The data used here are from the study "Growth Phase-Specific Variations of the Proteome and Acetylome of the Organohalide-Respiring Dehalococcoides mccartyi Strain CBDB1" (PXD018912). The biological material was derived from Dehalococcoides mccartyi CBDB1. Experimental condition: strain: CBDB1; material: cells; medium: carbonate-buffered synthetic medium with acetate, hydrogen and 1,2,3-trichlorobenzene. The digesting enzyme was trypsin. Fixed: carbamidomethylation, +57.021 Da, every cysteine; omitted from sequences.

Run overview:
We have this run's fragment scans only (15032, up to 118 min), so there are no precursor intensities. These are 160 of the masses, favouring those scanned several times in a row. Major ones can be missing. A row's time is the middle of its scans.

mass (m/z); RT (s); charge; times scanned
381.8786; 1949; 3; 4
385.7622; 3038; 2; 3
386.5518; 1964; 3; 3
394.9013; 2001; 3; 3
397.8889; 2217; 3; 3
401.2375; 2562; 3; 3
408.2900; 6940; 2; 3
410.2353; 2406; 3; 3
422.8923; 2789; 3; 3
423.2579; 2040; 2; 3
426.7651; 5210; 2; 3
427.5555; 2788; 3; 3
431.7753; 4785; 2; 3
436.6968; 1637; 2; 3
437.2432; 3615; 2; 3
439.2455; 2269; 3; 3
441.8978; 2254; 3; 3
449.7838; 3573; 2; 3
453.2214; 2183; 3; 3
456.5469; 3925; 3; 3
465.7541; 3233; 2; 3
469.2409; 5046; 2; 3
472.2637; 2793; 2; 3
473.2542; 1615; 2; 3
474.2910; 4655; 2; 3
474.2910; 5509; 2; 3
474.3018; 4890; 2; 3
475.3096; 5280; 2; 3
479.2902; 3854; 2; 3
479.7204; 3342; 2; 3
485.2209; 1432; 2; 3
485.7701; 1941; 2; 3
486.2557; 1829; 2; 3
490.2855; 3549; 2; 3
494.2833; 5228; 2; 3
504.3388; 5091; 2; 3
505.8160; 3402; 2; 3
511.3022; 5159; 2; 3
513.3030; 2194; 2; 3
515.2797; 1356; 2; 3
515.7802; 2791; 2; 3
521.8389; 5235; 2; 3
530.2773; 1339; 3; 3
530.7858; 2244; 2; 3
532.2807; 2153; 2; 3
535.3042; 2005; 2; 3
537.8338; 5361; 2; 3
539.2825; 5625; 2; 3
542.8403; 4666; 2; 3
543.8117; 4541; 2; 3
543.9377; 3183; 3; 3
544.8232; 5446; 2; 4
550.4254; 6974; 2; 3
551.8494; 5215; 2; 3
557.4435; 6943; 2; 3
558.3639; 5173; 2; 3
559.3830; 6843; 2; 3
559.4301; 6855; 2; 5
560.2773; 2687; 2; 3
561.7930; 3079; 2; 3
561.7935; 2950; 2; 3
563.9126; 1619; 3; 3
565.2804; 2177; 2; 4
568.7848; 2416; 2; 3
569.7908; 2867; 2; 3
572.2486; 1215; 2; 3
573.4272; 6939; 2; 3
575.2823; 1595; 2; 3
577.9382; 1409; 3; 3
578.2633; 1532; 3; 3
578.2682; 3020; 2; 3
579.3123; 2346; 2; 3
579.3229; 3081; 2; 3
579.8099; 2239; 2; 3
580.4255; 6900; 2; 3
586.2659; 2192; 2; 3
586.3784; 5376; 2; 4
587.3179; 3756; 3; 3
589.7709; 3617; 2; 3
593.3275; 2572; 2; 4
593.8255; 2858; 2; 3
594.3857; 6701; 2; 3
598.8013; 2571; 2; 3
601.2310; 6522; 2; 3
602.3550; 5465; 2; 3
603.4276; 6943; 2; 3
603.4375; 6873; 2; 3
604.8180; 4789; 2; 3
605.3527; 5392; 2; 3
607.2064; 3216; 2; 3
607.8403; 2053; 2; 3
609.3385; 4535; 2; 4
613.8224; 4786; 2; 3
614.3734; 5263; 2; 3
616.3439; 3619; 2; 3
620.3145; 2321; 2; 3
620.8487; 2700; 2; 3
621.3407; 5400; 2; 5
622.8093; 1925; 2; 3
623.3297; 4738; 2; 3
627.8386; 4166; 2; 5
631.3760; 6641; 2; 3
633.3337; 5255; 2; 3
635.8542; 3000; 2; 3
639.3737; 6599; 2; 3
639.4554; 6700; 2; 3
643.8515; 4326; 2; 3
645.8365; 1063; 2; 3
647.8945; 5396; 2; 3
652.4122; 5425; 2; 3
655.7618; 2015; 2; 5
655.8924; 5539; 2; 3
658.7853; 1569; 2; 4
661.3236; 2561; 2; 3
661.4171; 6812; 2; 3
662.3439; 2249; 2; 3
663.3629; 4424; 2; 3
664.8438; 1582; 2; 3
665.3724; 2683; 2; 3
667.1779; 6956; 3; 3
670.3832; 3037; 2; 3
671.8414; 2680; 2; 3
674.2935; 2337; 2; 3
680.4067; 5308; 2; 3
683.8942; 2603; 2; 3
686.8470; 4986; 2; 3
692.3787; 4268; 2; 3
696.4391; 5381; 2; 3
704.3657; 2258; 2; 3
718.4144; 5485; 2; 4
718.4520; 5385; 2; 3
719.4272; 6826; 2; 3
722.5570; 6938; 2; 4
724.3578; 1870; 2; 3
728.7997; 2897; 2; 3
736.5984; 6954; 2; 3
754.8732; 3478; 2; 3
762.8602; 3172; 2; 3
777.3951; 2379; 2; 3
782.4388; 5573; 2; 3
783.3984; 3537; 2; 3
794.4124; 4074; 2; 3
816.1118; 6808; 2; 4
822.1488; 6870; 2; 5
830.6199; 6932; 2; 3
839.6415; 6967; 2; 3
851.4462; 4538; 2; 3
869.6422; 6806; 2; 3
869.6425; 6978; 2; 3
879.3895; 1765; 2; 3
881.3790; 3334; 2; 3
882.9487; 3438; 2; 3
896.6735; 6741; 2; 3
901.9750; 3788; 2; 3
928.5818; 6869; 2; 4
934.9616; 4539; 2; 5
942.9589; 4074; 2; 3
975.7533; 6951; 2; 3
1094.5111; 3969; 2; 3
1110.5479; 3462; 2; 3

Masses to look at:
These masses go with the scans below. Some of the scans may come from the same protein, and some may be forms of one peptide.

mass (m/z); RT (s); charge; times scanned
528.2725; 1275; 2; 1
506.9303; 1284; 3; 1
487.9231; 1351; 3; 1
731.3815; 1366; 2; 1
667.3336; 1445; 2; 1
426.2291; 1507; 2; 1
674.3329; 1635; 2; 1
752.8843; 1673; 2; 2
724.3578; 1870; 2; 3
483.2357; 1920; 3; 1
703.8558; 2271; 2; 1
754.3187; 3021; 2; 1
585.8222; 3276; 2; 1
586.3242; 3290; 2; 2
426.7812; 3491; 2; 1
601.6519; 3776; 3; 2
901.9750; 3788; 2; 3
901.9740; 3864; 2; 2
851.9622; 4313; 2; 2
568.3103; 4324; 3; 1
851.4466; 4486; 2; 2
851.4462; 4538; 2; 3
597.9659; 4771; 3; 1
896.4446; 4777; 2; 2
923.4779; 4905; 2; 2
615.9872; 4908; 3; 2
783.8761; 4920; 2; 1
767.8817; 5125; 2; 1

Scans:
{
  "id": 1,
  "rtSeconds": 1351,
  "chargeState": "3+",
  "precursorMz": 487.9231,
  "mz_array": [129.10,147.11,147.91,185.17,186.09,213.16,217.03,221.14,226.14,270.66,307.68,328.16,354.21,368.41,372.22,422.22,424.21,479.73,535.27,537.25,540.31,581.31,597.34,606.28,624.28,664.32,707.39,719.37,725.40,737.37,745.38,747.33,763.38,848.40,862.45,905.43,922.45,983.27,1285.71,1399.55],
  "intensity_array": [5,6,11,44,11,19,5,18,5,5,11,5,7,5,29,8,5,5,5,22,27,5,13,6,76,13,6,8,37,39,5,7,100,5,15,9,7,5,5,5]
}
Sequence: KAATPAGQLSDSSTK
Confidence in the match: confident
Matched peaks: 129.10 y1-H2O; 147.11 y1; 186.09 int(GQ); 226.14 b5-H2O++; 270.66 b6++; 354.21 b4-H2O; 372.22 b4; 422.22 y4; 424.21 y8-H2O++; 537.25 y5; 540.31 b6; 597.34 b7; 624.28 y6; 707.39 b8-H2O; 725.40 b8; 737.37 y7; 848.40 y8-NH3; 905.43 y9-NH3; 922.45 y9
Another precursor seems to contribute: IVVETESAK (2+, m/z 488.27): 213.16 b2; 535.27 y5; 664.32 y6; 763.38 y7; 862.45 y8

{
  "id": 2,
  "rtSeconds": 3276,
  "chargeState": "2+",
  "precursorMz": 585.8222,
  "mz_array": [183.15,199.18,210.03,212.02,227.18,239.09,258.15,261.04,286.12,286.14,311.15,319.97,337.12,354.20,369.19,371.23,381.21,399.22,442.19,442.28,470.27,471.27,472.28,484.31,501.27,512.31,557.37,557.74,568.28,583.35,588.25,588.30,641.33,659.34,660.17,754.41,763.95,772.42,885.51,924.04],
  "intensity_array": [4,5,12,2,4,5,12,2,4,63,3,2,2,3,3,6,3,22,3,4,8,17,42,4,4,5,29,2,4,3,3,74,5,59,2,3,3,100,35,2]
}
Sequence: DGLILAPGTGEK
Confidence in the match: probable
Matched peaks: 199.18 int(LI-CO); 227.18 int(LI); 258.15 a3; 286.14 b3; 371.23 a4; 381.21 b4-H2O; 399.22 b4; 442.19 int(PGTGE); 484.31 a5; 512.31 b5; 583.35 b6; 588.30 y6; 641.33 y7-H2O; 659.34 y7; 754.41 y8-H2O; 772.42 y8; 885.51 y9

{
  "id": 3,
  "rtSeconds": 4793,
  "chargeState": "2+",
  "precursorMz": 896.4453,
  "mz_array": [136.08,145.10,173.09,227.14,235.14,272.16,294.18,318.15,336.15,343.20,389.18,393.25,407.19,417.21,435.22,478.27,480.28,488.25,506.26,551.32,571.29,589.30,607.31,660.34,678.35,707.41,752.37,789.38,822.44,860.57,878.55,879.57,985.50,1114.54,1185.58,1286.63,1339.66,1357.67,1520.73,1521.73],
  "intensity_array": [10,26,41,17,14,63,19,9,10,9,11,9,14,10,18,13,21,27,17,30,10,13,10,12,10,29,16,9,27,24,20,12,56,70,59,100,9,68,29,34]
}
Sequence: TAVYATAEYDGVASVFK
Confidence in the match: confident
Matched peaks: 136.08 imm(Y); 145.10 a2; 173.09 b2; 272.16 b3; 294.18 y2; 318.15 int(YAT-H2O); 336.15 int(YAT); 393.25 y3; 407.19 int(YATA); 417.21 b4-H2O; 435.22 b4; 478.27 a5; 480.28 y4; 488.25 b5-H2O; 506.26 b5; 551.32 y5; 589.30 b6-H2O; 607.31 b6; 660.34 b7-H2O; 678.35 b7; 707.41 y7; 789.38 b8-H2O; 822.44 y8; 985.50 y9; 1114.54 y10; 1185.58 y11; 1286.63 y12; 1339.66 y13-H2O; 1357.67 y13; 1520.73 y14; 1521.73 y14 isotope

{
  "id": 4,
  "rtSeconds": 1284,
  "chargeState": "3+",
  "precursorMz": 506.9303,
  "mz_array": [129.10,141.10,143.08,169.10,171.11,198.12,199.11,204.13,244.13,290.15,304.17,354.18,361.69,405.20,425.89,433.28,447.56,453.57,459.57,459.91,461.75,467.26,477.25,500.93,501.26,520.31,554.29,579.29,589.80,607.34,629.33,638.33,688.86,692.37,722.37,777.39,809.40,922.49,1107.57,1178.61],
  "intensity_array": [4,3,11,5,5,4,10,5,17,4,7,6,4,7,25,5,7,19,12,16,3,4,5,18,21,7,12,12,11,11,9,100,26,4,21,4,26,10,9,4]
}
Sequence: AATPAGQLSDSSTKGK
Confidence in the match: confident
Matched peaks: 129.10 y1-H2O; 141.10 int(PA-CO); 143.08 b2; 169.10 int(PA); 171.11 int(TP-CO); 199.11 int(TP); 204.13 y2; 244.13 b3; 304.17 y6++; 354.18 int(PAGQ); 361.69 y7++; 405.20 y8++; 425.89 y13+++; 433.28 y4; 459.57 y14+++; 459.91 y14+++ isotope; 461.75 y9++; 467.26 int(PAGQL); 500.93 p-H2O+++; 501.26 p-H2O+++ isotope; 520.31 y5; 554.29 y11++; 579.29 b7-H2O; 589.80 y12++; 607.34 y6; 629.33 y13-H2O++; 638.33 y13++; 688.86 y14++; 692.37 b8-H2O; 722.37 y7; 809.40 y8; 922.49 y9; 1107.57 y11; 1178.61 y12

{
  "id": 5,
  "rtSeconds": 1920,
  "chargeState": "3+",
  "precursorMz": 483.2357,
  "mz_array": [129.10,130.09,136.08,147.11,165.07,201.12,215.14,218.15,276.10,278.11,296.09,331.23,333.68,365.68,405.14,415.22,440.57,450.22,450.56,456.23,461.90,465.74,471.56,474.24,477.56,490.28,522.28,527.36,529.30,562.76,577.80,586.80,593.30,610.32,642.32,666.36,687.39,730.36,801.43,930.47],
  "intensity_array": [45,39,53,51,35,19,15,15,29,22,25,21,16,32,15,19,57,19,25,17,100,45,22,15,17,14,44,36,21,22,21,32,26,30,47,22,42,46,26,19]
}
Sequence: M(ox)QEITVHM(ox)DALK
Confidence in the match: confident
Matched peaks: 129.10 y1-H2O; 130.09 y1-NH3; 147.11 y1; 201.12 int(TV); 215.14 int(IT); 276.10 b2; 331.23 y3; 333.68 y6-CH4SO++; 365.68 y6++; 405.14 b3; 415.22 y7++; 461.90 p-CH4SO+++; 465.74 y8++; 477.56 p-NH3+++; 490.28 y9-CH4SO++; 522.28 y9++; 529.30 y5-CH4SO; 577.80 y10-H2O++; 586.80 y10++; 593.30 y5; 642.32 y11-NH3++; 666.36 y6-CH4SO; 730.36 y6; 930.47 y8

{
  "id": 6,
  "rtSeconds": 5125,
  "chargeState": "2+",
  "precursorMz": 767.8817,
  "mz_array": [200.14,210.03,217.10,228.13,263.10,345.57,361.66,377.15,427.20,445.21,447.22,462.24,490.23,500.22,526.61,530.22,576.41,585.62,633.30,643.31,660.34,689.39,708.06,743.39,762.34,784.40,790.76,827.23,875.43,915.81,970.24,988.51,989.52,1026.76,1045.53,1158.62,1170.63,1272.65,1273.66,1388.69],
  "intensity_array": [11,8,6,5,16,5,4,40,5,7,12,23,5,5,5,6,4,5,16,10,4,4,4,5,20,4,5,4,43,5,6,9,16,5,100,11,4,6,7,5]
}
Sequence: FDNIGILEWNADK
Confidence in the match: confident
Matched peaks: 200.14 int(NI-CO); 228.13 int(NI); 263.10 b2; 377.15 b3; 447.22 y4; 462.24 a4; 490.23 b4; 530.22 b5-NH3; 633.30 y5; 643.31 b6-NH3; 660.34 b6; 762.34 y6; 875.43 y7; 988.51 y8; 1045.53 y9; 1158.62 y10; 1272.65 y11; 1273.66 y11 isotope

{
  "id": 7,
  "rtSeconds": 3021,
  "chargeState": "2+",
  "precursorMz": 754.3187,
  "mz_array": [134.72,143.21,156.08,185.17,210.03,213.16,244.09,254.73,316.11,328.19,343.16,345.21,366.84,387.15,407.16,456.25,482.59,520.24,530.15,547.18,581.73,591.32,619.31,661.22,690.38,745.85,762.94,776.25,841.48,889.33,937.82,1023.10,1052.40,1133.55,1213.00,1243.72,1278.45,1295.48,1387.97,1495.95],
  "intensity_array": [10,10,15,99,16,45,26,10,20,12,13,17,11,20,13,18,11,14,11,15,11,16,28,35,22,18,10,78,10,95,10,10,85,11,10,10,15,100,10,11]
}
Sequence: LVDQYLDNCACH
Confidence in the match: confident
Matched peaks: 156.08 y1; 185.17 a2; 213.16 b2; 244.09 int(DQ); 316.11 y2; 328.19 b3; 343.16 int(VDQ); 387.15 y3; 407.16 int(DQY); 456.25 b4; 520.24 int(DQYL); 547.18 y4; 581.73 y9-H2O++; 591.32 a5; 619.31 b5; 661.22 y5; 776.25 y6; 889.33 y7; 1052.40 y8; 1278.45 y10-NH3; 1295.48 y10

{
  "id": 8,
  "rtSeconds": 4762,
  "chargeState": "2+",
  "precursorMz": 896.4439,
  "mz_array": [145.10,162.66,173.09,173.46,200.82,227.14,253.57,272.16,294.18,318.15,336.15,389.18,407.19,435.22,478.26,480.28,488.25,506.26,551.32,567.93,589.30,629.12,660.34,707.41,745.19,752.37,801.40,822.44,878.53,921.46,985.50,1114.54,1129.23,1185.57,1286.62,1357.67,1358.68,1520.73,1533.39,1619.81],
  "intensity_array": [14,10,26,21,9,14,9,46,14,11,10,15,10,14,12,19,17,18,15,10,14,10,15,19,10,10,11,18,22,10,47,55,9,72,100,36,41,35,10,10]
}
Same precursor as scan 3. Recurring here: that scan's y7, y8, y9, y10, y11, y12, y13 and y14.
Sequence: TAVYATAEYDGVASVFK
Confidence in the match: confident
Matched peaks: 145.10 a2; 173.09 b2; 272.16 b3; 294.18 y2; 318.15 int(YAT-H2O); 336.15 int(YAT); 407.19 int(YATA); 435.22 b4; 478.26 a5; 480.28 y4; 488.25 b5-H2O; 506.26 b5; 551.32 y5; 589.30 b6-H2O; 660.34 b7-H2O; 707.41 y7; 752.37 y14-NH3++; 801.40 y15-H2O++; 822.44 y8; 985.50 y9; 1114.54 y10; 1185.57 y11; 1286.62 y12; 1357.67 y13; 1358.68 y13 isotope; 1520.73 y14; 1619.81 y15

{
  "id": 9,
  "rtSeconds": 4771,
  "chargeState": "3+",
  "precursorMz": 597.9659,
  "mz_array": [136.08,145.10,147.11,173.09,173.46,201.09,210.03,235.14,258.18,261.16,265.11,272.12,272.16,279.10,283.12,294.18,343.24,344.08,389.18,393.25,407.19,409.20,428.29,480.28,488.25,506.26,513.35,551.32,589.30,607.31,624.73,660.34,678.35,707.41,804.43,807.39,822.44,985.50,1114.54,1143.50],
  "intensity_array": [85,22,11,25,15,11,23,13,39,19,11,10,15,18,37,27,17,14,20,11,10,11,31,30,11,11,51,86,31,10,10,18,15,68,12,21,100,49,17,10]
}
The same neutral mass as scan 3, in a different charge state and at about the same time. The peaks in common include scan 3's y2, y3, y4, y5, y7, y8, y9 and y10.
Sequence: TAVYATAEYDGVASVFK
Confidence in the match: confident
Matched peaks: 136.08 imm(Y); 145.10 a2; 147.11 y1; 173.09 b2; 201.09 int(AE); 272.12 int(DGV); 272.16 b3; 279.10 int(YD); 294.18 y2; 393.25 y3; 407.19 int(YATA); 480.28 y4; 488.25 b5-H2O; 506.26 b5; 551.32 y5; 589.30 b6-H2O; 607.31 b6; 660.34 b7-H2O; 678.35 b7; 707.41 y7; 804.43 y8-H2O; 807.39 b8; 822.44 y8; 985.50 y9; 1114.54 y10

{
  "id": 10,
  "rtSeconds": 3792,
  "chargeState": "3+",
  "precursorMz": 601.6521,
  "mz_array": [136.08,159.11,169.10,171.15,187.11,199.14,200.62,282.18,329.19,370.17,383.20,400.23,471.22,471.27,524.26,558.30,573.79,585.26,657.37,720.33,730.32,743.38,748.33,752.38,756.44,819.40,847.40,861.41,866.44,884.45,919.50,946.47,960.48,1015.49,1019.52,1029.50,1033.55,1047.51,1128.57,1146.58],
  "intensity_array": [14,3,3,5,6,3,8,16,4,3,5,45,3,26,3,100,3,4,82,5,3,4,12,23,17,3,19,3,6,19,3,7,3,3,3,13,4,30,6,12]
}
Sequence: VSLPGSGATGGYVVSAPGAR
Confidence in the match: probable
Matched peaks: 136.08 imm(Y); 159.11 a2; 169.10 b2-H2O; 171.15 int(VV-CO); 187.11 b2; 199.14 int(VV); 200.62 y4++; 282.18 b3-H2O; 329.19 y7++; 370.17 int(PGSGA); 383.20 y4-NH3; 400.23 y4; 471.22 int(PGSGAT); 471.27 y5; 558.30 y6; 657.37 y7; 743.38 y17-H2O++; 752.38 y17++; 756.44 y8; 866.44 b11-H2O; 884.45 b11; 919.50 y9; 1019.52 a12; 1029.50 b12-H2O; 1033.55 y11; 1047.51 b12; 1128.57 b13-H2O; 1146.58 b13

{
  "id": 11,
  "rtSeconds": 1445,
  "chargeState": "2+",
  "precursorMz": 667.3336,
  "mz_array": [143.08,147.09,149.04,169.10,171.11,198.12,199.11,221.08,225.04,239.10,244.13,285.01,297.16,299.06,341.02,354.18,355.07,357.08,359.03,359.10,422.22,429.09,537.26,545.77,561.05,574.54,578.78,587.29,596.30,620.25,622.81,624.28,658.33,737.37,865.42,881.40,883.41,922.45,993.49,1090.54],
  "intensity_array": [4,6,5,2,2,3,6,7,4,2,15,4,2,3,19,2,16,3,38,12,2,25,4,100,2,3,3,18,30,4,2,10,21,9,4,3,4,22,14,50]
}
Relative to scan 1, this peptide measures about 128.09 Da lighter. Recurring here: scan 1's y4, y6, y7 and y9. Shifted by that mass: scan 1's b4 to 244.13 (b3 here).
Sequence: AATPAGQLSDSSTK
Confidence in the match: confident
Matched peaks: 143.08 b2; 169.10 int(PA); 171.11 int(TP-CO); 199.11 int(TP); 244.13 b3; 354.18 int(PAGQ); 422.22 y4; 545.77 y11++; 587.29 y12-H2O++; 596.30 y12++; 622.81 y13-H2O++; 624.28 y6; 658.33 p-H2O++; 737.37 y7; 865.42 y8; 922.45 y9; 993.49 y10; 1090.54 y11

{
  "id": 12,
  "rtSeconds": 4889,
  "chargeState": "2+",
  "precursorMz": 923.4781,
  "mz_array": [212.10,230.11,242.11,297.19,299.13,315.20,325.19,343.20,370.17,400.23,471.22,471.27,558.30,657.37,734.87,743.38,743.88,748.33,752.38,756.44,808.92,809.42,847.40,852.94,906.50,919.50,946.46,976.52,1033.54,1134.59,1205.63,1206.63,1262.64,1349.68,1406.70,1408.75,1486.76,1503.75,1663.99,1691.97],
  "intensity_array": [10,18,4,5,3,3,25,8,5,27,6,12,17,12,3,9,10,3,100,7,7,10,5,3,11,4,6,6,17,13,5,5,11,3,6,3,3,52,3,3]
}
Relative to scan 10, this peptide measures about 43.01 Da heavier. The peaks in common include scan 10's y4, y5, y6, y7, y8, y9, y11 and y17++. Moved by the same mass: scan 10's b2 to 230.11.
Sequence: (carb)-VSLPGSGATGGYVVSAPGAR
Confidence in the match: likely
Matched peaks: 212.10 b2-H2O; 230.11 b2; 242.11 int(PGS); 299.13 int(PGSG); 315.20 a3; 325.19 b3-H2O; 343.20 b3; 370.17 int(PGSGA); 400.23 y4; 471.22 int(PGSGAT); 471.27 y5; 558.30 y6; 657.37 y7; 743.38 y17-H2O++; 743.88 y17-H2O++ isotope; 752.38 y17++; 756.44 y8; 808.92 y18++; 809.42 y18++ isotope; 919.50 y9; 976.52 y10; 1033.54 y11; 1134.59 y12; 1205.63 y13; 1206.63 y13 isotope; 1262.64 y14; 1349.68 y15; 1406.70 y16; 1503.75 y17

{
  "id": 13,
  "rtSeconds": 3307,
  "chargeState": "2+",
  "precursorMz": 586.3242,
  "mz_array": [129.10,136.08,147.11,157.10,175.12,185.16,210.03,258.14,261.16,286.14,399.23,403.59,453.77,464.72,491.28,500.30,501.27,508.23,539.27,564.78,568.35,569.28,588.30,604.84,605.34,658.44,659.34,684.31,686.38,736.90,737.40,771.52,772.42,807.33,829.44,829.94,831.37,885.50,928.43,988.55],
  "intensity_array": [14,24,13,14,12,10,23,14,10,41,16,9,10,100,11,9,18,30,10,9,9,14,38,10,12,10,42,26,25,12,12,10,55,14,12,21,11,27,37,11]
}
Sequence: DGLILAPGTGEK at M+1
Confidence in the match: probable
Matched peaks: 129.10 y1-H2O; 147.11 y1; 258.14 a3; 286.14 b3; 399.23 b4; 588.30 y6; 659.34 y7; 772.42 y8; 885.50 y9

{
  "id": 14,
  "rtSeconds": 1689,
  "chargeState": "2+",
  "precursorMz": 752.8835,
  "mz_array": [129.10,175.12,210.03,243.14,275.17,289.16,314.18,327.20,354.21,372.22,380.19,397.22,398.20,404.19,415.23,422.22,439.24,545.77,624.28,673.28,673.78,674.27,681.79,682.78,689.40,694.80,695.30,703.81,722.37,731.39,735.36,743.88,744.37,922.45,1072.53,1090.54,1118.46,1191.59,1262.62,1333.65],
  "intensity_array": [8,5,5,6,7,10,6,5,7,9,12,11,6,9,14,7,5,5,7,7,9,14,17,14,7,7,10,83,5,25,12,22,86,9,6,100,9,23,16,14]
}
Relative to scan 1, this peptide measures about 43.00 Da heavier. Recurring here: scan 1's y4, y6 and y9. Moved by the same mass: scan 1's b4 to 415.23.
Sequence: K(carb)AATPAGQLSDSSTK
Confidence in the match: possible
Alternatives: (carb)-KAATPAGQLSDSSTK, unlikely
Too few site-determining ions to place the modification firmly.
Matched peaks (best match): 129.10 y1-H2O; 243.14 b2; 314.18 b3; 397.22 b4-H2O; 398.20 b4-NH3; 415.23 b4; 422.22 y4; 545.77 y11++; 624.28 y6; 743.88 p-H2O++; 744.37 p-NH3++; 922.45 y9; 1072.53 y11-H2O; 1090.54 y11; 1191.59 y12; 1262.62 y13; 1333.65 y14

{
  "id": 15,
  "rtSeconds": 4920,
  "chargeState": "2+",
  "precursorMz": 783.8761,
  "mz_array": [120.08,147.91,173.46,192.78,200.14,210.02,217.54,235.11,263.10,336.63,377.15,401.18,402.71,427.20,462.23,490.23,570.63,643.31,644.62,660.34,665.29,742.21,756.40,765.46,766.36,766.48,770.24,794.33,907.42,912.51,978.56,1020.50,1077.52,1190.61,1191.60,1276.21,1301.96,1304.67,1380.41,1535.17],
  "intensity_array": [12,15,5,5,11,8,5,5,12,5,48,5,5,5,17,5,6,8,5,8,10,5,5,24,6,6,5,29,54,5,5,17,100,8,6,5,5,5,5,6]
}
Relative to scan 6, the neutral mass is about 31.99 Da heavier. Recurring here: scan 6's b2, b3, b4 and b6. Moved by the same mass: that scan's y5 to 665.29, y6 to 794.33, y7 to 907.42, y8 to 1020.50, y9 to 1077.52.
Sequence: FDNIGILEW(diox)NADK
Confidence in the match: probable
Matched peaks: 120.08 imm(F); 235.11 a2; 263.10 b2; 377.15 b3; 462.23 a4; 490.23 b4; 643.31 b6-NH3; 660.34 b6; 665.29 y5; 756.40 b7-NH3; 794.33 y6; 907.42 y7; 1020.50 y8; 1077.52 y9; 1190.61 y10

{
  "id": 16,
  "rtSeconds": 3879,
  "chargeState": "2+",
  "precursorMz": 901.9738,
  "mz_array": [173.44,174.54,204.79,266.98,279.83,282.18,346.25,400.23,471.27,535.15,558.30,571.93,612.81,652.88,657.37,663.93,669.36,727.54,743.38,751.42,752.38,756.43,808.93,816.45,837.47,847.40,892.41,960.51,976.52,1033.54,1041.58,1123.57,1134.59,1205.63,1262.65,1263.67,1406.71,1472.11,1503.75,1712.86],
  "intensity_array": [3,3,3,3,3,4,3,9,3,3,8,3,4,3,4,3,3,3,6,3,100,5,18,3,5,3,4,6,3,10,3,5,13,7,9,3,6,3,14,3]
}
The same neutral mass as scan 10, at another charge. Recurring here: that scan's y4, y5, y6, y7, y8, y11 and y17++.
Sequence: VSLPGSGATGGYVVSAPGAR
Confidence in the match: confident
Matched peaks: 282.18 b3-H2O; 400.23 y4; 471.27 y5; 558.30 y6; 657.37 y7; 669.36 b8; 743.38 y17-H2O++; 752.38 y17++; 756.43 y8; 808.93 y18++; 976.52 y10; 1033.54 y11; 1134.59 y12; 1205.63 y13; 1262.65 y14; 1406.71 y16; 1503.75 y17

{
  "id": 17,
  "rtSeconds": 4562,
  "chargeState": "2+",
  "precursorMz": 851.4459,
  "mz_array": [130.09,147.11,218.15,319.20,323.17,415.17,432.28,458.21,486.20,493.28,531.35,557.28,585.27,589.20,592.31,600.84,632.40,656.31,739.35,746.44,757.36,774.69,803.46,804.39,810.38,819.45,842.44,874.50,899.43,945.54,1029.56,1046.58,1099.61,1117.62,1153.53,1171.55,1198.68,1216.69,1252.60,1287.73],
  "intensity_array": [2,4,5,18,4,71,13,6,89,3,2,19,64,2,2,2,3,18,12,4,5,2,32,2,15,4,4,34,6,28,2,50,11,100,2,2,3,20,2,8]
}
Sequence: (pyro)-QGVM(ox)AVATAAGNTVITAK
Confidence in the match: confident
Matched peaks: 130.09 y1-NH3; 147.11 y1; 218.15 y2; 319.20 y3; 415.17 b4; 432.28 y4; 458.21 a5; 486.20 b5; 531.35 y5; 557.28 a6; 585.27 b6; 592.31 b7-CH4SO; 632.40 y6; 656.31 b7; 739.35 b8-H2O; 746.44 y7; 757.36 b8; 803.46 y8; 810.38 b9-H2O; 819.45 p-CH4SO++; 842.44 p-H2O++; 874.50 y9; 899.43 b10; 945.54 y10; 1029.56 y11-NH3; 1046.58 y11; 1099.61 y12-H2O; 1117.62 y12; 1153.53 b13-H2O; 1171.55 b13; 1198.68 y13-H2O; 1216.69 y13; 1252.60 b14-H2O; 1287.73 y14

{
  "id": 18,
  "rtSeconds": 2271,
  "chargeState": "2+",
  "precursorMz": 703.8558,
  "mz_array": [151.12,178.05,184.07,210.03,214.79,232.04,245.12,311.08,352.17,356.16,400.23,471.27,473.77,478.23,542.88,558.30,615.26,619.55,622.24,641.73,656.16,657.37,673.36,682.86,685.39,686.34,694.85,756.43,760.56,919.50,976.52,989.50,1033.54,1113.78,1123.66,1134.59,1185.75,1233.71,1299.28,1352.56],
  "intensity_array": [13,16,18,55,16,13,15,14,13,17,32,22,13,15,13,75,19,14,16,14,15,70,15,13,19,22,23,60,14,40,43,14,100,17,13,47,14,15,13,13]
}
Relative to scan 16, the neutral mass is about 396.24 Da lighter. The peaks in common include scan 16's y4, y5, y6, y7, y8, y10, y11 and y12.
Sequence: GSGATGGYVVSAPGAR
Confidence in the match: confident
Matched peaks: 184.07 b3-H2O; 356.16 b5-H2O; 400.23 y4; 471.27 y5; 558.30 y6; 657.37 y7; 694.85 p-H2O++; 756.43 y8; 919.50 y9; 976.52 y10; 1033.54 y11; 1134.59 y12

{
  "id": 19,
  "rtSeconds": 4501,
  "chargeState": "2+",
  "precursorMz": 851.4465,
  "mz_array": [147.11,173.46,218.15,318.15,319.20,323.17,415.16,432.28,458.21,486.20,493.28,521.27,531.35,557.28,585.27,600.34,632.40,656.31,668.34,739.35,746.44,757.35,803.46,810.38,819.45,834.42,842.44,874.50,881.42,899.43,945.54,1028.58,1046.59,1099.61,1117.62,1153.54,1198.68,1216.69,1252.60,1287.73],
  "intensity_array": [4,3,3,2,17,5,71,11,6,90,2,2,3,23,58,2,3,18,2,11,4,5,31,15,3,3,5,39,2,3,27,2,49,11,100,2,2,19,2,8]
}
Same precursor as scan 17. The peaks in common include scan 17's y7, y8, y9, y10, y11, y12, y13 and y14.
Sequence: (pyro)-QGVM(ox)AVATAAGNTVITAK
Confidence in the match: confident
Matched peaks: 147.11 y1; 218.15 y2; 318.15 int(VM(ox)A); 319.20 y3; 415.16 b4; 432.28 y4; 458.21 a5; 486.20 b5; 521.27 b6-CH4SO; 531.35 y5; 557.28 a6; 585.27 b6; 600.34 y13-NH3++; 632.40 y6; 656.31 b7; 739.35 b8-H2O; 746.44 y7; 757.35 b8; 803.46 y8; 810.38 b9-H2O; 819.45 p-CH4SO++; 842.44 p-H2O++; 874.50 y9; 881.42 b10-H2O; 899.43 b10; 945.54 y10; 1028.58 y11-H2O; 1046.59 y11; 1099.61 y12-H2O; 1117.62 y12; 1153.54 b13-H2O; 1198.68 y13-H2O; 1216.69 y13; 1252.60 b14-H2O; 1287.73 y14

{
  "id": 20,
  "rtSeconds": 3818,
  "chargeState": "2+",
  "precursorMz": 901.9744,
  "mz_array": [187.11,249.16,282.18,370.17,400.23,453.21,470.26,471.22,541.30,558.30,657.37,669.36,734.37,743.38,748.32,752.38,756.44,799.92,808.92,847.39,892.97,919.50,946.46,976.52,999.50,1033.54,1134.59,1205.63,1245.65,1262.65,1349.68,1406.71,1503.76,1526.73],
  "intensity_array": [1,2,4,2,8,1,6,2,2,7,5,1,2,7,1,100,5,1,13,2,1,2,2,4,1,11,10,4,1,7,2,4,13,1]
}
Same neutral mass as scan 10, in a different charge state and at about the same time. Shared peaks include scan 10's b2, y4, y6, y7, y8, y9, y11 and y17++.
Sequence: VSLPGSGATGGYVVSAPGAR
Confidence in the match: confident
Matched peaks: 187.11 b2; 282.18 b3-H2O; 370.17 int(PGSGA); 400.23 y4; 471.22 int(PGSGAT); 541.30 b6; 558.30 y6; 657.37 y7; 669.36 b8; 743.38 y17-H2O++; 752.38 y17++; 756.44 y8; 799.92 y18-H2O++; 808.92 y18++; 892.97 p-H2O++; 919.50 y9; 976.52 y10; 1033.54 y11; 1134.59 y12; 1205.63 y13; 1245.65 b14; 1262.65 y14; 1349.68 y15; 1406.71 y16; 1503.76 y17

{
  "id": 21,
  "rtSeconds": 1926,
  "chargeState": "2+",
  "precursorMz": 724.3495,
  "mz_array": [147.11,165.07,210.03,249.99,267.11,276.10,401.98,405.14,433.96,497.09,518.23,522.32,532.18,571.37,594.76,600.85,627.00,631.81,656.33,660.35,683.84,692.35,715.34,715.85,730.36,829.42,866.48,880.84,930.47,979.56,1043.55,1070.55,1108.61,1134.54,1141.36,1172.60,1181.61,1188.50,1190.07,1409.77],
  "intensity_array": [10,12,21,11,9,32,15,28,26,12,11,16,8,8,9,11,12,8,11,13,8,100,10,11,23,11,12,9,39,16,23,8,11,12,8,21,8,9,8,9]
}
Same neutral mass as scan 5, at another charge and at about the same time. Shared peaks include scan 5's b2, b3, y1, y6 and y8.
Sequence: M(ox)QEITVHM(ox)DALK
Confidence in the match: confident
Matched peaks: 147.11 y1; 276.10 b2; 405.14 b3; 518.23 b4; 594.76 b10++; 692.35 p-CH4SO++; 715.34 p-H2O++; 715.85 p-NH3++; 730.36 y6; 829.42 y7; 866.48 y8-CH4SO; 930.47 y8; 979.56 y9-CH4SO; 1043.55 y9; 1172.60 y10; 1188.50 b10

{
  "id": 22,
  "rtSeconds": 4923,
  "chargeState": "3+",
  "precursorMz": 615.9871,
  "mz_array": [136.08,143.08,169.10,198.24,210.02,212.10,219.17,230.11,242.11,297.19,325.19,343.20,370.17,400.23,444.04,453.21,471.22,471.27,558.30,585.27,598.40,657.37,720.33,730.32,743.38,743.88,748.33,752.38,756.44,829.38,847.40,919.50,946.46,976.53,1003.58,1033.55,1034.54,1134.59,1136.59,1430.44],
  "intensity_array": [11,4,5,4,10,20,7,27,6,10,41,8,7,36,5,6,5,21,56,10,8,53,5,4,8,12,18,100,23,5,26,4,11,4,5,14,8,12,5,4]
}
Compared with scan 10, this peptide measures about 43.01 Da heavier. Shared peaks include that scan's y4, y5, y6, y7, y8, y9, y11 and y17++. Shifted by that mass: that scan's b2 to 230.11.
Sequence: (carb)-VSLPGSGATGGYVVSAPGAR
Confidence in the match: probable
Matched peaks: 136.08 imm(Y); 143.08 b1; 169.10 int(AP); 212.10 b2-H2O; 230.11 b2; 242.11 int(PGS); 325.19 b3-H2O; 343.20 b3; 370.17 int(PGSGA); 400.23 y4; 471.22 int(PGSGAT); 471.27 y5; 558.30 y6; 657.37 y7; 743.38 y17-H2O++; 743.88 y17-H2O++ isotope; 752.38 y17++; 756.44 y8; 919.50 y9; 976.53 y10; 1033.55 y11; 1134.59 y12

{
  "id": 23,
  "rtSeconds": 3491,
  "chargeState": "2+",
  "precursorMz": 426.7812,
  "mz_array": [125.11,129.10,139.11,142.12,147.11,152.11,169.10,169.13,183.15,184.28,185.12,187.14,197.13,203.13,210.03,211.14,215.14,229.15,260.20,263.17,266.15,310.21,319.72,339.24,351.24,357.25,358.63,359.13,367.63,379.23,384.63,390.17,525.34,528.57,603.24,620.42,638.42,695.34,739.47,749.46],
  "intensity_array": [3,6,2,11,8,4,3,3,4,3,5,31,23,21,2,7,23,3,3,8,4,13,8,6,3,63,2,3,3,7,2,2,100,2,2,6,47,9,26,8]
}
Sequence: LTLPAPLK
Confidence in the match: probable
Matched peaks: 129.10 y1-H2O; 147.11 y1; 169.10 int(PA); 183.15 int(LP-CO); 187.14 a2; 197.13 b2-H2O; 211.14 int(LP); 215.14 b2; 260.20 y2; 263.17 y5++; 266.15 int(PAP); 310.21 b3-H2O; 319.72 y6++; 339.24 y3-H2O; 357.25 y3; 379.23 int(LPAP); 525.34 y5; 638.42 y6; 739.47 y7

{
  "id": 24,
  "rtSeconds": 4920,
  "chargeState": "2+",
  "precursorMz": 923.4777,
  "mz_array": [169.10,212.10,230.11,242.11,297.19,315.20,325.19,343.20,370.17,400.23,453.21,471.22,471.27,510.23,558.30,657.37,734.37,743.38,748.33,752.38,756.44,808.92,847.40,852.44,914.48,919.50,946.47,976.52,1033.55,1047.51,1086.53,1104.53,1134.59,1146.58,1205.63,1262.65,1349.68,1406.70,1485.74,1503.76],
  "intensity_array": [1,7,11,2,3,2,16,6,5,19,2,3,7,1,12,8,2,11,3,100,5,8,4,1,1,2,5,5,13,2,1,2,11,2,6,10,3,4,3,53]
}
Same neutral mass as scan 22, at another charge and at about the same time. Shared peaks include scan 22's y6, y7, y8, y9, y10, y11, y12 and y17++.
Sequence: (carb)-VSLPGSGATGGYVVSAPGAR
Confidence in the match: likely
Matched peaks: 169.10 int(AP); 212.10 b2-H2O; 230.11 b2; 242.11 int(PGS); 315.20 a3; 325.19 b3-H2O; 343.20 b3; 370.17 int(PGSGA); 400.23 y4; 471.22 int(PGSGAT); 471.27 y5; 558.30 y6; 657.37 y7; 743.38 y17-H2O++; 752.38 y17++; 756.44 y8; 808.92 y18++; 852.44 y19++; 914.48 p-H2O++; 919.50 y9; 976.52 y10; 1033.55 y11; 1134.59 y12; 1205.63 y13; 1262.65 y14; 1349.68 y15; 1406.70 y16; 1485.74 y17-H2O; 1503.76 y17

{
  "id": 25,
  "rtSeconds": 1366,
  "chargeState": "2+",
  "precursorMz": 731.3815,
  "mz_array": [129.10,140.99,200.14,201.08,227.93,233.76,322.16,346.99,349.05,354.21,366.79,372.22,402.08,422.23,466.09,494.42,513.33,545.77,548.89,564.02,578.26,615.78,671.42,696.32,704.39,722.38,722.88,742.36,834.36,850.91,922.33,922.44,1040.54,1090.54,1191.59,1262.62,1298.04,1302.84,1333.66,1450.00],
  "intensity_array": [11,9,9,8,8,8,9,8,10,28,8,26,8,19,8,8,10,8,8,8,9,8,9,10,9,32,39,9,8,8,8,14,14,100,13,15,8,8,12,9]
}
Same neutral mass as scan 1, at another charge and at about the same time. The peaks in common include scan 1's b4, y4 and y9.
Sequence: KAATPAGQLSDSSTK
Confidence in the match: probable
Matched peaks: 129.10 y1-H2O; 200.14 b2; 354.21 b4-H2O; 372.22 b4; 422.23 y4; 545.77 y11++; 722.38 p-H2O++; 722.88 p-NH3++; 922.44 y9; 1040.54 b11; 1090.54 y11; 1191.59 y12; 1262.62 y13; 1333.66 y14

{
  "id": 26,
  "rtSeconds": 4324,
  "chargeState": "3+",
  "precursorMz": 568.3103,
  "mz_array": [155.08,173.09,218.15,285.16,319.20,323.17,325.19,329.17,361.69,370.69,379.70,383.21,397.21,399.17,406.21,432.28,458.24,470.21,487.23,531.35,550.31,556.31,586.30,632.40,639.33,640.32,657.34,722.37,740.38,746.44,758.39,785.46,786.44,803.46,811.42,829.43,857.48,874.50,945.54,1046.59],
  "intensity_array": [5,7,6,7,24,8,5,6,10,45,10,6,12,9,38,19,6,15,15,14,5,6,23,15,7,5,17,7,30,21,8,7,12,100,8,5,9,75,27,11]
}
Compared with scan 19, this peptide measures about 1.03 Da heavier. The peaks in common include that scan's y4, y5, y6, y7, y8, y9, y10 and y11. Moved by the same mass: scan 19's b5 to 487.23, b6 to 586.30, b7 to 657.34, b8 to 758.39.
Sequence: QGVMAVATAAGNTVITAK
Confidence in the match: confident
Matched peaks: 155.08 int(AT-H2O); 173.09 int(AT); 218.15 y2; 285.16 b3; 319.20 y3; 399.17 b4-NH3; 432.28 y4; 470.21 b5-NH3; 487.23 b5; 531.35 y5; 550.31 y12-H2O++; 586.30 b6; 632.40 y6; 639.33 b7-H2O; 657.34 b7; 740.38 b8-H2O; 746.44 y7; 758.39 b8; 785.46 y8-H2O; 786.44 y8-NH3; 803.46 y8; 811.42 b9-H2O; 829.43 b9; 857.48 y9-NH3; 874.50 y9; 945.54 y10; 1046.59 y11

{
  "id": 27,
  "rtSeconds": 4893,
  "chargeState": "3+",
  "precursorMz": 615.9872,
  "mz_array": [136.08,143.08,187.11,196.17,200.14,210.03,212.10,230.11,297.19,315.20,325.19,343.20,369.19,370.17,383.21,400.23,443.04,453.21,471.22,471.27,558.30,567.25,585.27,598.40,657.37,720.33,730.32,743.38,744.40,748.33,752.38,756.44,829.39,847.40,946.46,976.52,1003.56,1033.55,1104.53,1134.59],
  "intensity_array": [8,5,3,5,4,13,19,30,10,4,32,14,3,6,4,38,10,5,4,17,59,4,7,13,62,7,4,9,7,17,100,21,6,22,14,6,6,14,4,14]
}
The same precursor as scan 22. The peaks in common include scan 22's y5, y6, y7, y8, y10, y11, y12 and y17++.
Sequence: (carb)-VSLPGSGATGGYVVSAPGAR
Confidence in the match: probable
Matched peaks: 136.08 imm(Y); 143.08 b1; 187.11 int(VS); 212.10 b2-H2O; 230.11 b2; 315.20 a3; 325.19 b3-H2O; 343.20 b3; 370.17 int(PGSGA); 383.21 y4-NH3; 400.23 y4; 471.22 int(PGSGAT); 471.27 y5; 558.30 y6; 657.37 y7; 743.38 y17-H2O++; 752.38 y17++; 756.44 y8; 976.52 y10; 1033.55 y11; 1134.59 y12

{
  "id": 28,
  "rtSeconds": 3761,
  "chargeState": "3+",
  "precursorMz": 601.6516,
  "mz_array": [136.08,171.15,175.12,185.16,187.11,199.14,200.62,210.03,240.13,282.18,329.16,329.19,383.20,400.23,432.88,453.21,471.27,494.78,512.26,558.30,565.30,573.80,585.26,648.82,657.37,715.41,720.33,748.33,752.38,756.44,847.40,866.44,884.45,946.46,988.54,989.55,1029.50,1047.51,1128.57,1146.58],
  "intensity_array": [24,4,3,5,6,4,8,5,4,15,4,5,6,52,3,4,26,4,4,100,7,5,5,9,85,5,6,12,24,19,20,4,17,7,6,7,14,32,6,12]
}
Same neutral mass as scan 16, in a different charge state, but 2 min earlier. Shared peaks include scan 16's y4, y5, y6, y7, y8 and y17++.
Sequence: VSLPGSGATGGYVVSAPGAR
Confidence in the match: probable
Matched peaks: 136.08 imm(Y); 171.15 int(VV-CO); 175.12 y1; 187.11 b2; 199.14 int(VV); 200.62 y4++; 282.18 b3-H2O; 329.19 y7++; 383.20 y4-NH3; 400.23 y4; 471.27 y5; 558.30 y6; 657.37 y7; 752.38 y17++; 756.44 y8; 866.44 b11-H2O; 884.45 b11; 1029.50 b12-H2O; 1047.51 b12; 1128.57 b13-H2O; 1146.58 b13

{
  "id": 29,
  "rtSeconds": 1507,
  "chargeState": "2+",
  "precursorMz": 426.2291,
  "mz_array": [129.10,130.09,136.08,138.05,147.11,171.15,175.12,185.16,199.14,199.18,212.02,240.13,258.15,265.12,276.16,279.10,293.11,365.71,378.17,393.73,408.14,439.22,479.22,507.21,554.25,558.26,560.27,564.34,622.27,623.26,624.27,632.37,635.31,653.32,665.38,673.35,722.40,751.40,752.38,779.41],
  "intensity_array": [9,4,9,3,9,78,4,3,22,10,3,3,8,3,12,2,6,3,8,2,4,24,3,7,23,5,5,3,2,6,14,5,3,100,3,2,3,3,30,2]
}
Sequence: VVVDYEK
Confidence in the match: confident
Matched peaks: 129.10 y1-H2O; 130.09 y1-NH3; 136.08 imm(Y); 147.11 y1; 171.15 a2; 199.14 b2; 258.15 y2-H2O; 265.12 int(YE-CO); 276.16 y2; 279.10 int(DY); 293.11 int(YE); 378.17 int(VDY); 408.14 int(DYE); 439.22 y3; 507.21 int(VDYE); 554.25 y4; 635.31 y5-H2O; 653.32 y5; 752.38 y6

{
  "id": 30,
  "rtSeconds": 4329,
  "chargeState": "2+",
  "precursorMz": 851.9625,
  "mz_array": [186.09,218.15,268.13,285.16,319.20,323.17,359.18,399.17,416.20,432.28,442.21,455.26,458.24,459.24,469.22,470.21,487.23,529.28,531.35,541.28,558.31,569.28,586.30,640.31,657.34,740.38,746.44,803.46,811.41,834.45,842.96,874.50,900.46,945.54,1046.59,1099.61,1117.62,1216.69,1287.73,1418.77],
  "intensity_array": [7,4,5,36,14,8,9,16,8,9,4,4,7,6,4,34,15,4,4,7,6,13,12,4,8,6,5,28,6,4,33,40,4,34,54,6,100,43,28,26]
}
Same neutral mass as scan 26, in a different charge state and at about the same time. The peaks in common include that scan's y3, y4, y5, y7, y8, y9, y10 and y11.
Sequence: QGVMAVATAAGNTVITAK
Confidence in the match: confident
Matched peaks: 186.09 b2; 218.15 y2; 268.13 b3-NH3; 285.16 b3; 319.20 y3; 359.18 int(GVMA); 399.17 b4-NH3; 416.20 b4; 432.28 y4; 459.24 a5; 469.22 b5-H2O; 470.21 b5-NH3; 487.23 b5; 531.35 y5; 558.31 a6; 569.28 b6-NH3; 586.30 b6; 640.31 b7-NH3; 657.34 b7; 740.38 b8-H2O; 746.44 y7; 803.46 y8; 811.41 b9-H2O; 842.96 p-H2O++; 874.50 y9; 900.46 b10; 945.54 y10; 1046.59 y11; 1099.61 y12-H2O; 1117.62 y12; 1216.69 y13; 1287.73 y14; 1418.77 y15

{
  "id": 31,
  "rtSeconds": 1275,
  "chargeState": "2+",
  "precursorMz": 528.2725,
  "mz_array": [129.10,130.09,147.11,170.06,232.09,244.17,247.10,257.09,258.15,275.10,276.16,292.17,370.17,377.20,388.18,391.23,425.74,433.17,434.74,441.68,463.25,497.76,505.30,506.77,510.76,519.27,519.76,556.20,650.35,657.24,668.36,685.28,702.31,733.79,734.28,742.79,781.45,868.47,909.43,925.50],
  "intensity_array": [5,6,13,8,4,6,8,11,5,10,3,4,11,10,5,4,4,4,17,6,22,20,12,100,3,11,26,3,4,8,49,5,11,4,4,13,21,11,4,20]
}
Sequence: (carb)-SGSIYKTEK
Confidence in the match: probable
Matched peaks: 129.10 y1-H2O; 130.09 y1-NH3; 147.11 y1; 170.06 b2-H2O; 247.10 a3; 257.09 b3-H2O; 258.15 y2-H2O; 275.10 b3; 276.16 y2; 292.17 int(YK); 370.17 b4-H2O; 377.20 y3; 388.18 b4; 391.23 y6++; 425.74 y7-H2O++; 434.74 y7++; 463.25 y8++; 505.30 y4; 519.27 p-H2O++; 519.76 p-NH3++; 650.35 y5-H2O; 668.36 y5; 781.45 y6; 868.47 y7; 909.43 b8; 925.50 y8

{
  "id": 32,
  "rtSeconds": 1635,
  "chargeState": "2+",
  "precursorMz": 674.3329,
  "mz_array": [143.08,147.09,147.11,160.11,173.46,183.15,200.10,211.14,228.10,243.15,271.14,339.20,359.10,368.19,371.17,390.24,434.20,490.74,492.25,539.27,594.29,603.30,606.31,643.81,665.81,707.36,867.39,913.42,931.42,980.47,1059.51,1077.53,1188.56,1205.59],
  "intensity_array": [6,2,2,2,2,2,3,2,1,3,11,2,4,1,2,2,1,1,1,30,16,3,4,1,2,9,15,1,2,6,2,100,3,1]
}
Sequence: AAQPLCTSESGVK
Confidence in the match: confident
Matched peaks: 143.08 b2; 147.11 y1; 183.15 int(PL-CO); 200.10 int(AQ); 211.14 int(PL); 243.15 a3; 271.14 b3; 339.20 int(QPL); 368.19 b4; 371.17 int(PLC); 390.24 y4; 434.20 y8++; 490.74 y9++; 539.27 y10++; 594.29 y11-H2O++; 603.30 y11++; 606.31 y6; 707.36 y7; 867.39 y8; 980.47 y9; 1059.51 y10-H2O; 1077.53 y10; 1188.56 y11-NH3; 1205.59 y11

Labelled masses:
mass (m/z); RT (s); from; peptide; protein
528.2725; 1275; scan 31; (carb)-SGSIYKTEK; Inner membrane protein, 60 kDa (A0A916KMP0)
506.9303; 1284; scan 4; AATPAGQLSDSSTKGK; Inner membrane protein, 60 kDa (A0A916KMP0)
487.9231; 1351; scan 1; KAATPAGQLSDSSTK; Inner membrane protein, 60 kDa (A0A916KMP0)
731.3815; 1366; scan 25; KAATPAGQLSDSSTK; Inner membrane protein, 60 kDa (A0A916KMP0)
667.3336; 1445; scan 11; AATPAGQLSDSSTK; Inner membrane protein, 60 kDa (A0A916KMP0)
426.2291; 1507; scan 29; VVVDYEK; nrd
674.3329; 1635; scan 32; AAQPLCTSESGVK; nrd
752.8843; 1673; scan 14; K(carb)AATPAGQLSDSSTK (site uncertain); Inner membrane protein, 60 kDa (A0A916KMP0)
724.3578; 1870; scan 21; M(ox)QEITVHM(ox)DALK; Inner membrane protein, 60 kDa (A0A916KMP0)
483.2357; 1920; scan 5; M(ox)QEITVHM(ox)DALK; Inner membrane protein, 60 kDa (A0A916KMP0)
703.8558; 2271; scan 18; GSGATGGYVVSAPGAR; Conserved domain protein (A0A916NZY3)
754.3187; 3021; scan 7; LVDQYLDNCACH; nrd
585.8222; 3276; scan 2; DGLILAPGTGEK; mraZ
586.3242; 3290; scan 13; DGLILAPGTGEK at M+1; mraZ
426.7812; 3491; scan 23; LTLPAPLK; mraZ
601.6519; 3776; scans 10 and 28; VSLPGSGATGGYVVSAPGAR; Conserved domain protein (A0A916NZY3)
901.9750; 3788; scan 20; VSLPGSGATGGYVVSAPGAR; Conserved domain protein (A0A916NZY3)
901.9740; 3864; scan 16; VSLPGSGATGGYVVSAPGAR; Conserved domain protein (A0A916NZY3)
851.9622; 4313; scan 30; QGVMAVATAAGNTVITAK; Conserved domain protein (A0A916NZY3)
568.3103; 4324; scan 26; QGVMAVATAAGNTVITAK; Conserved domain protein (A0A916NZY3)
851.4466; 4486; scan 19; (pyro)-QGVM(ox)AVATAAGNTVITAK; Conserved domain protein (A0A916NZY3)
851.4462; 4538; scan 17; (pyro)-QGVM(ox)AVATAAGNTVITAK; Conserved domain protein (A0A916NZY3)
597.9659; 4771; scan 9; TAVYATAEYDGVASVFK; Conserved domain protein (A0A916NZY3)
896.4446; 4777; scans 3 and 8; TAVYATAEYDGVASVFK; Conserved domain protein (A0A916NZY3)
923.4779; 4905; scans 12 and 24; (carb)-VSLPGSGATGGYVVSAPGAR (uncertain); Conserved domain protein (A0A916NZY3), if the peptide is right
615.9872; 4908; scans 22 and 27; (carb)-VSLPGSGATGGYVVSAPGAR; Conserved domain protein (A0A916NZY3)
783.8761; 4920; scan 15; FDNIGILEW(diox)NADK; Conserved domain protein (A0A916NZY3)
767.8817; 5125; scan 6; FDNIGILEWNADK; Conserved domain protein (A0A916NZY3)

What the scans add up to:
- Scans 1, 4, 5, 11, 14, 21, 25 and 31: 5 peptides of Inner membrane protein, 60 kDa (cbdbA1015, A0A916KMP0). These scans cover residues 59-70 and 255-280 of its 315 residues.
- Scans 2, 13 and 23: 2 peptides of Transcriptional regulator MraZ (mraZ, Q3Z9L2). These scans cover residues 28-39 and 88-95 of its 142 residues.
- Scans 3, 6, 8, 9, 10, 15, 16, 17, 18, 19, 20, 22, 26, 27, 28 and 30: 5 peptides of Conserved domain protein (cbdbA1368, A0A916NZY3). These scans cover residues 39-88 and 241-258 of its 1015 residues. Scans 12 and 24 may belong here too.
- Scans 7, 29 and 32: 3 peptides of Vitamin B12-dependent ribonucleotide reductase (nrd, A0A916NZ29). These scans cover residues 313-319 and 575-599 of its 599 residues.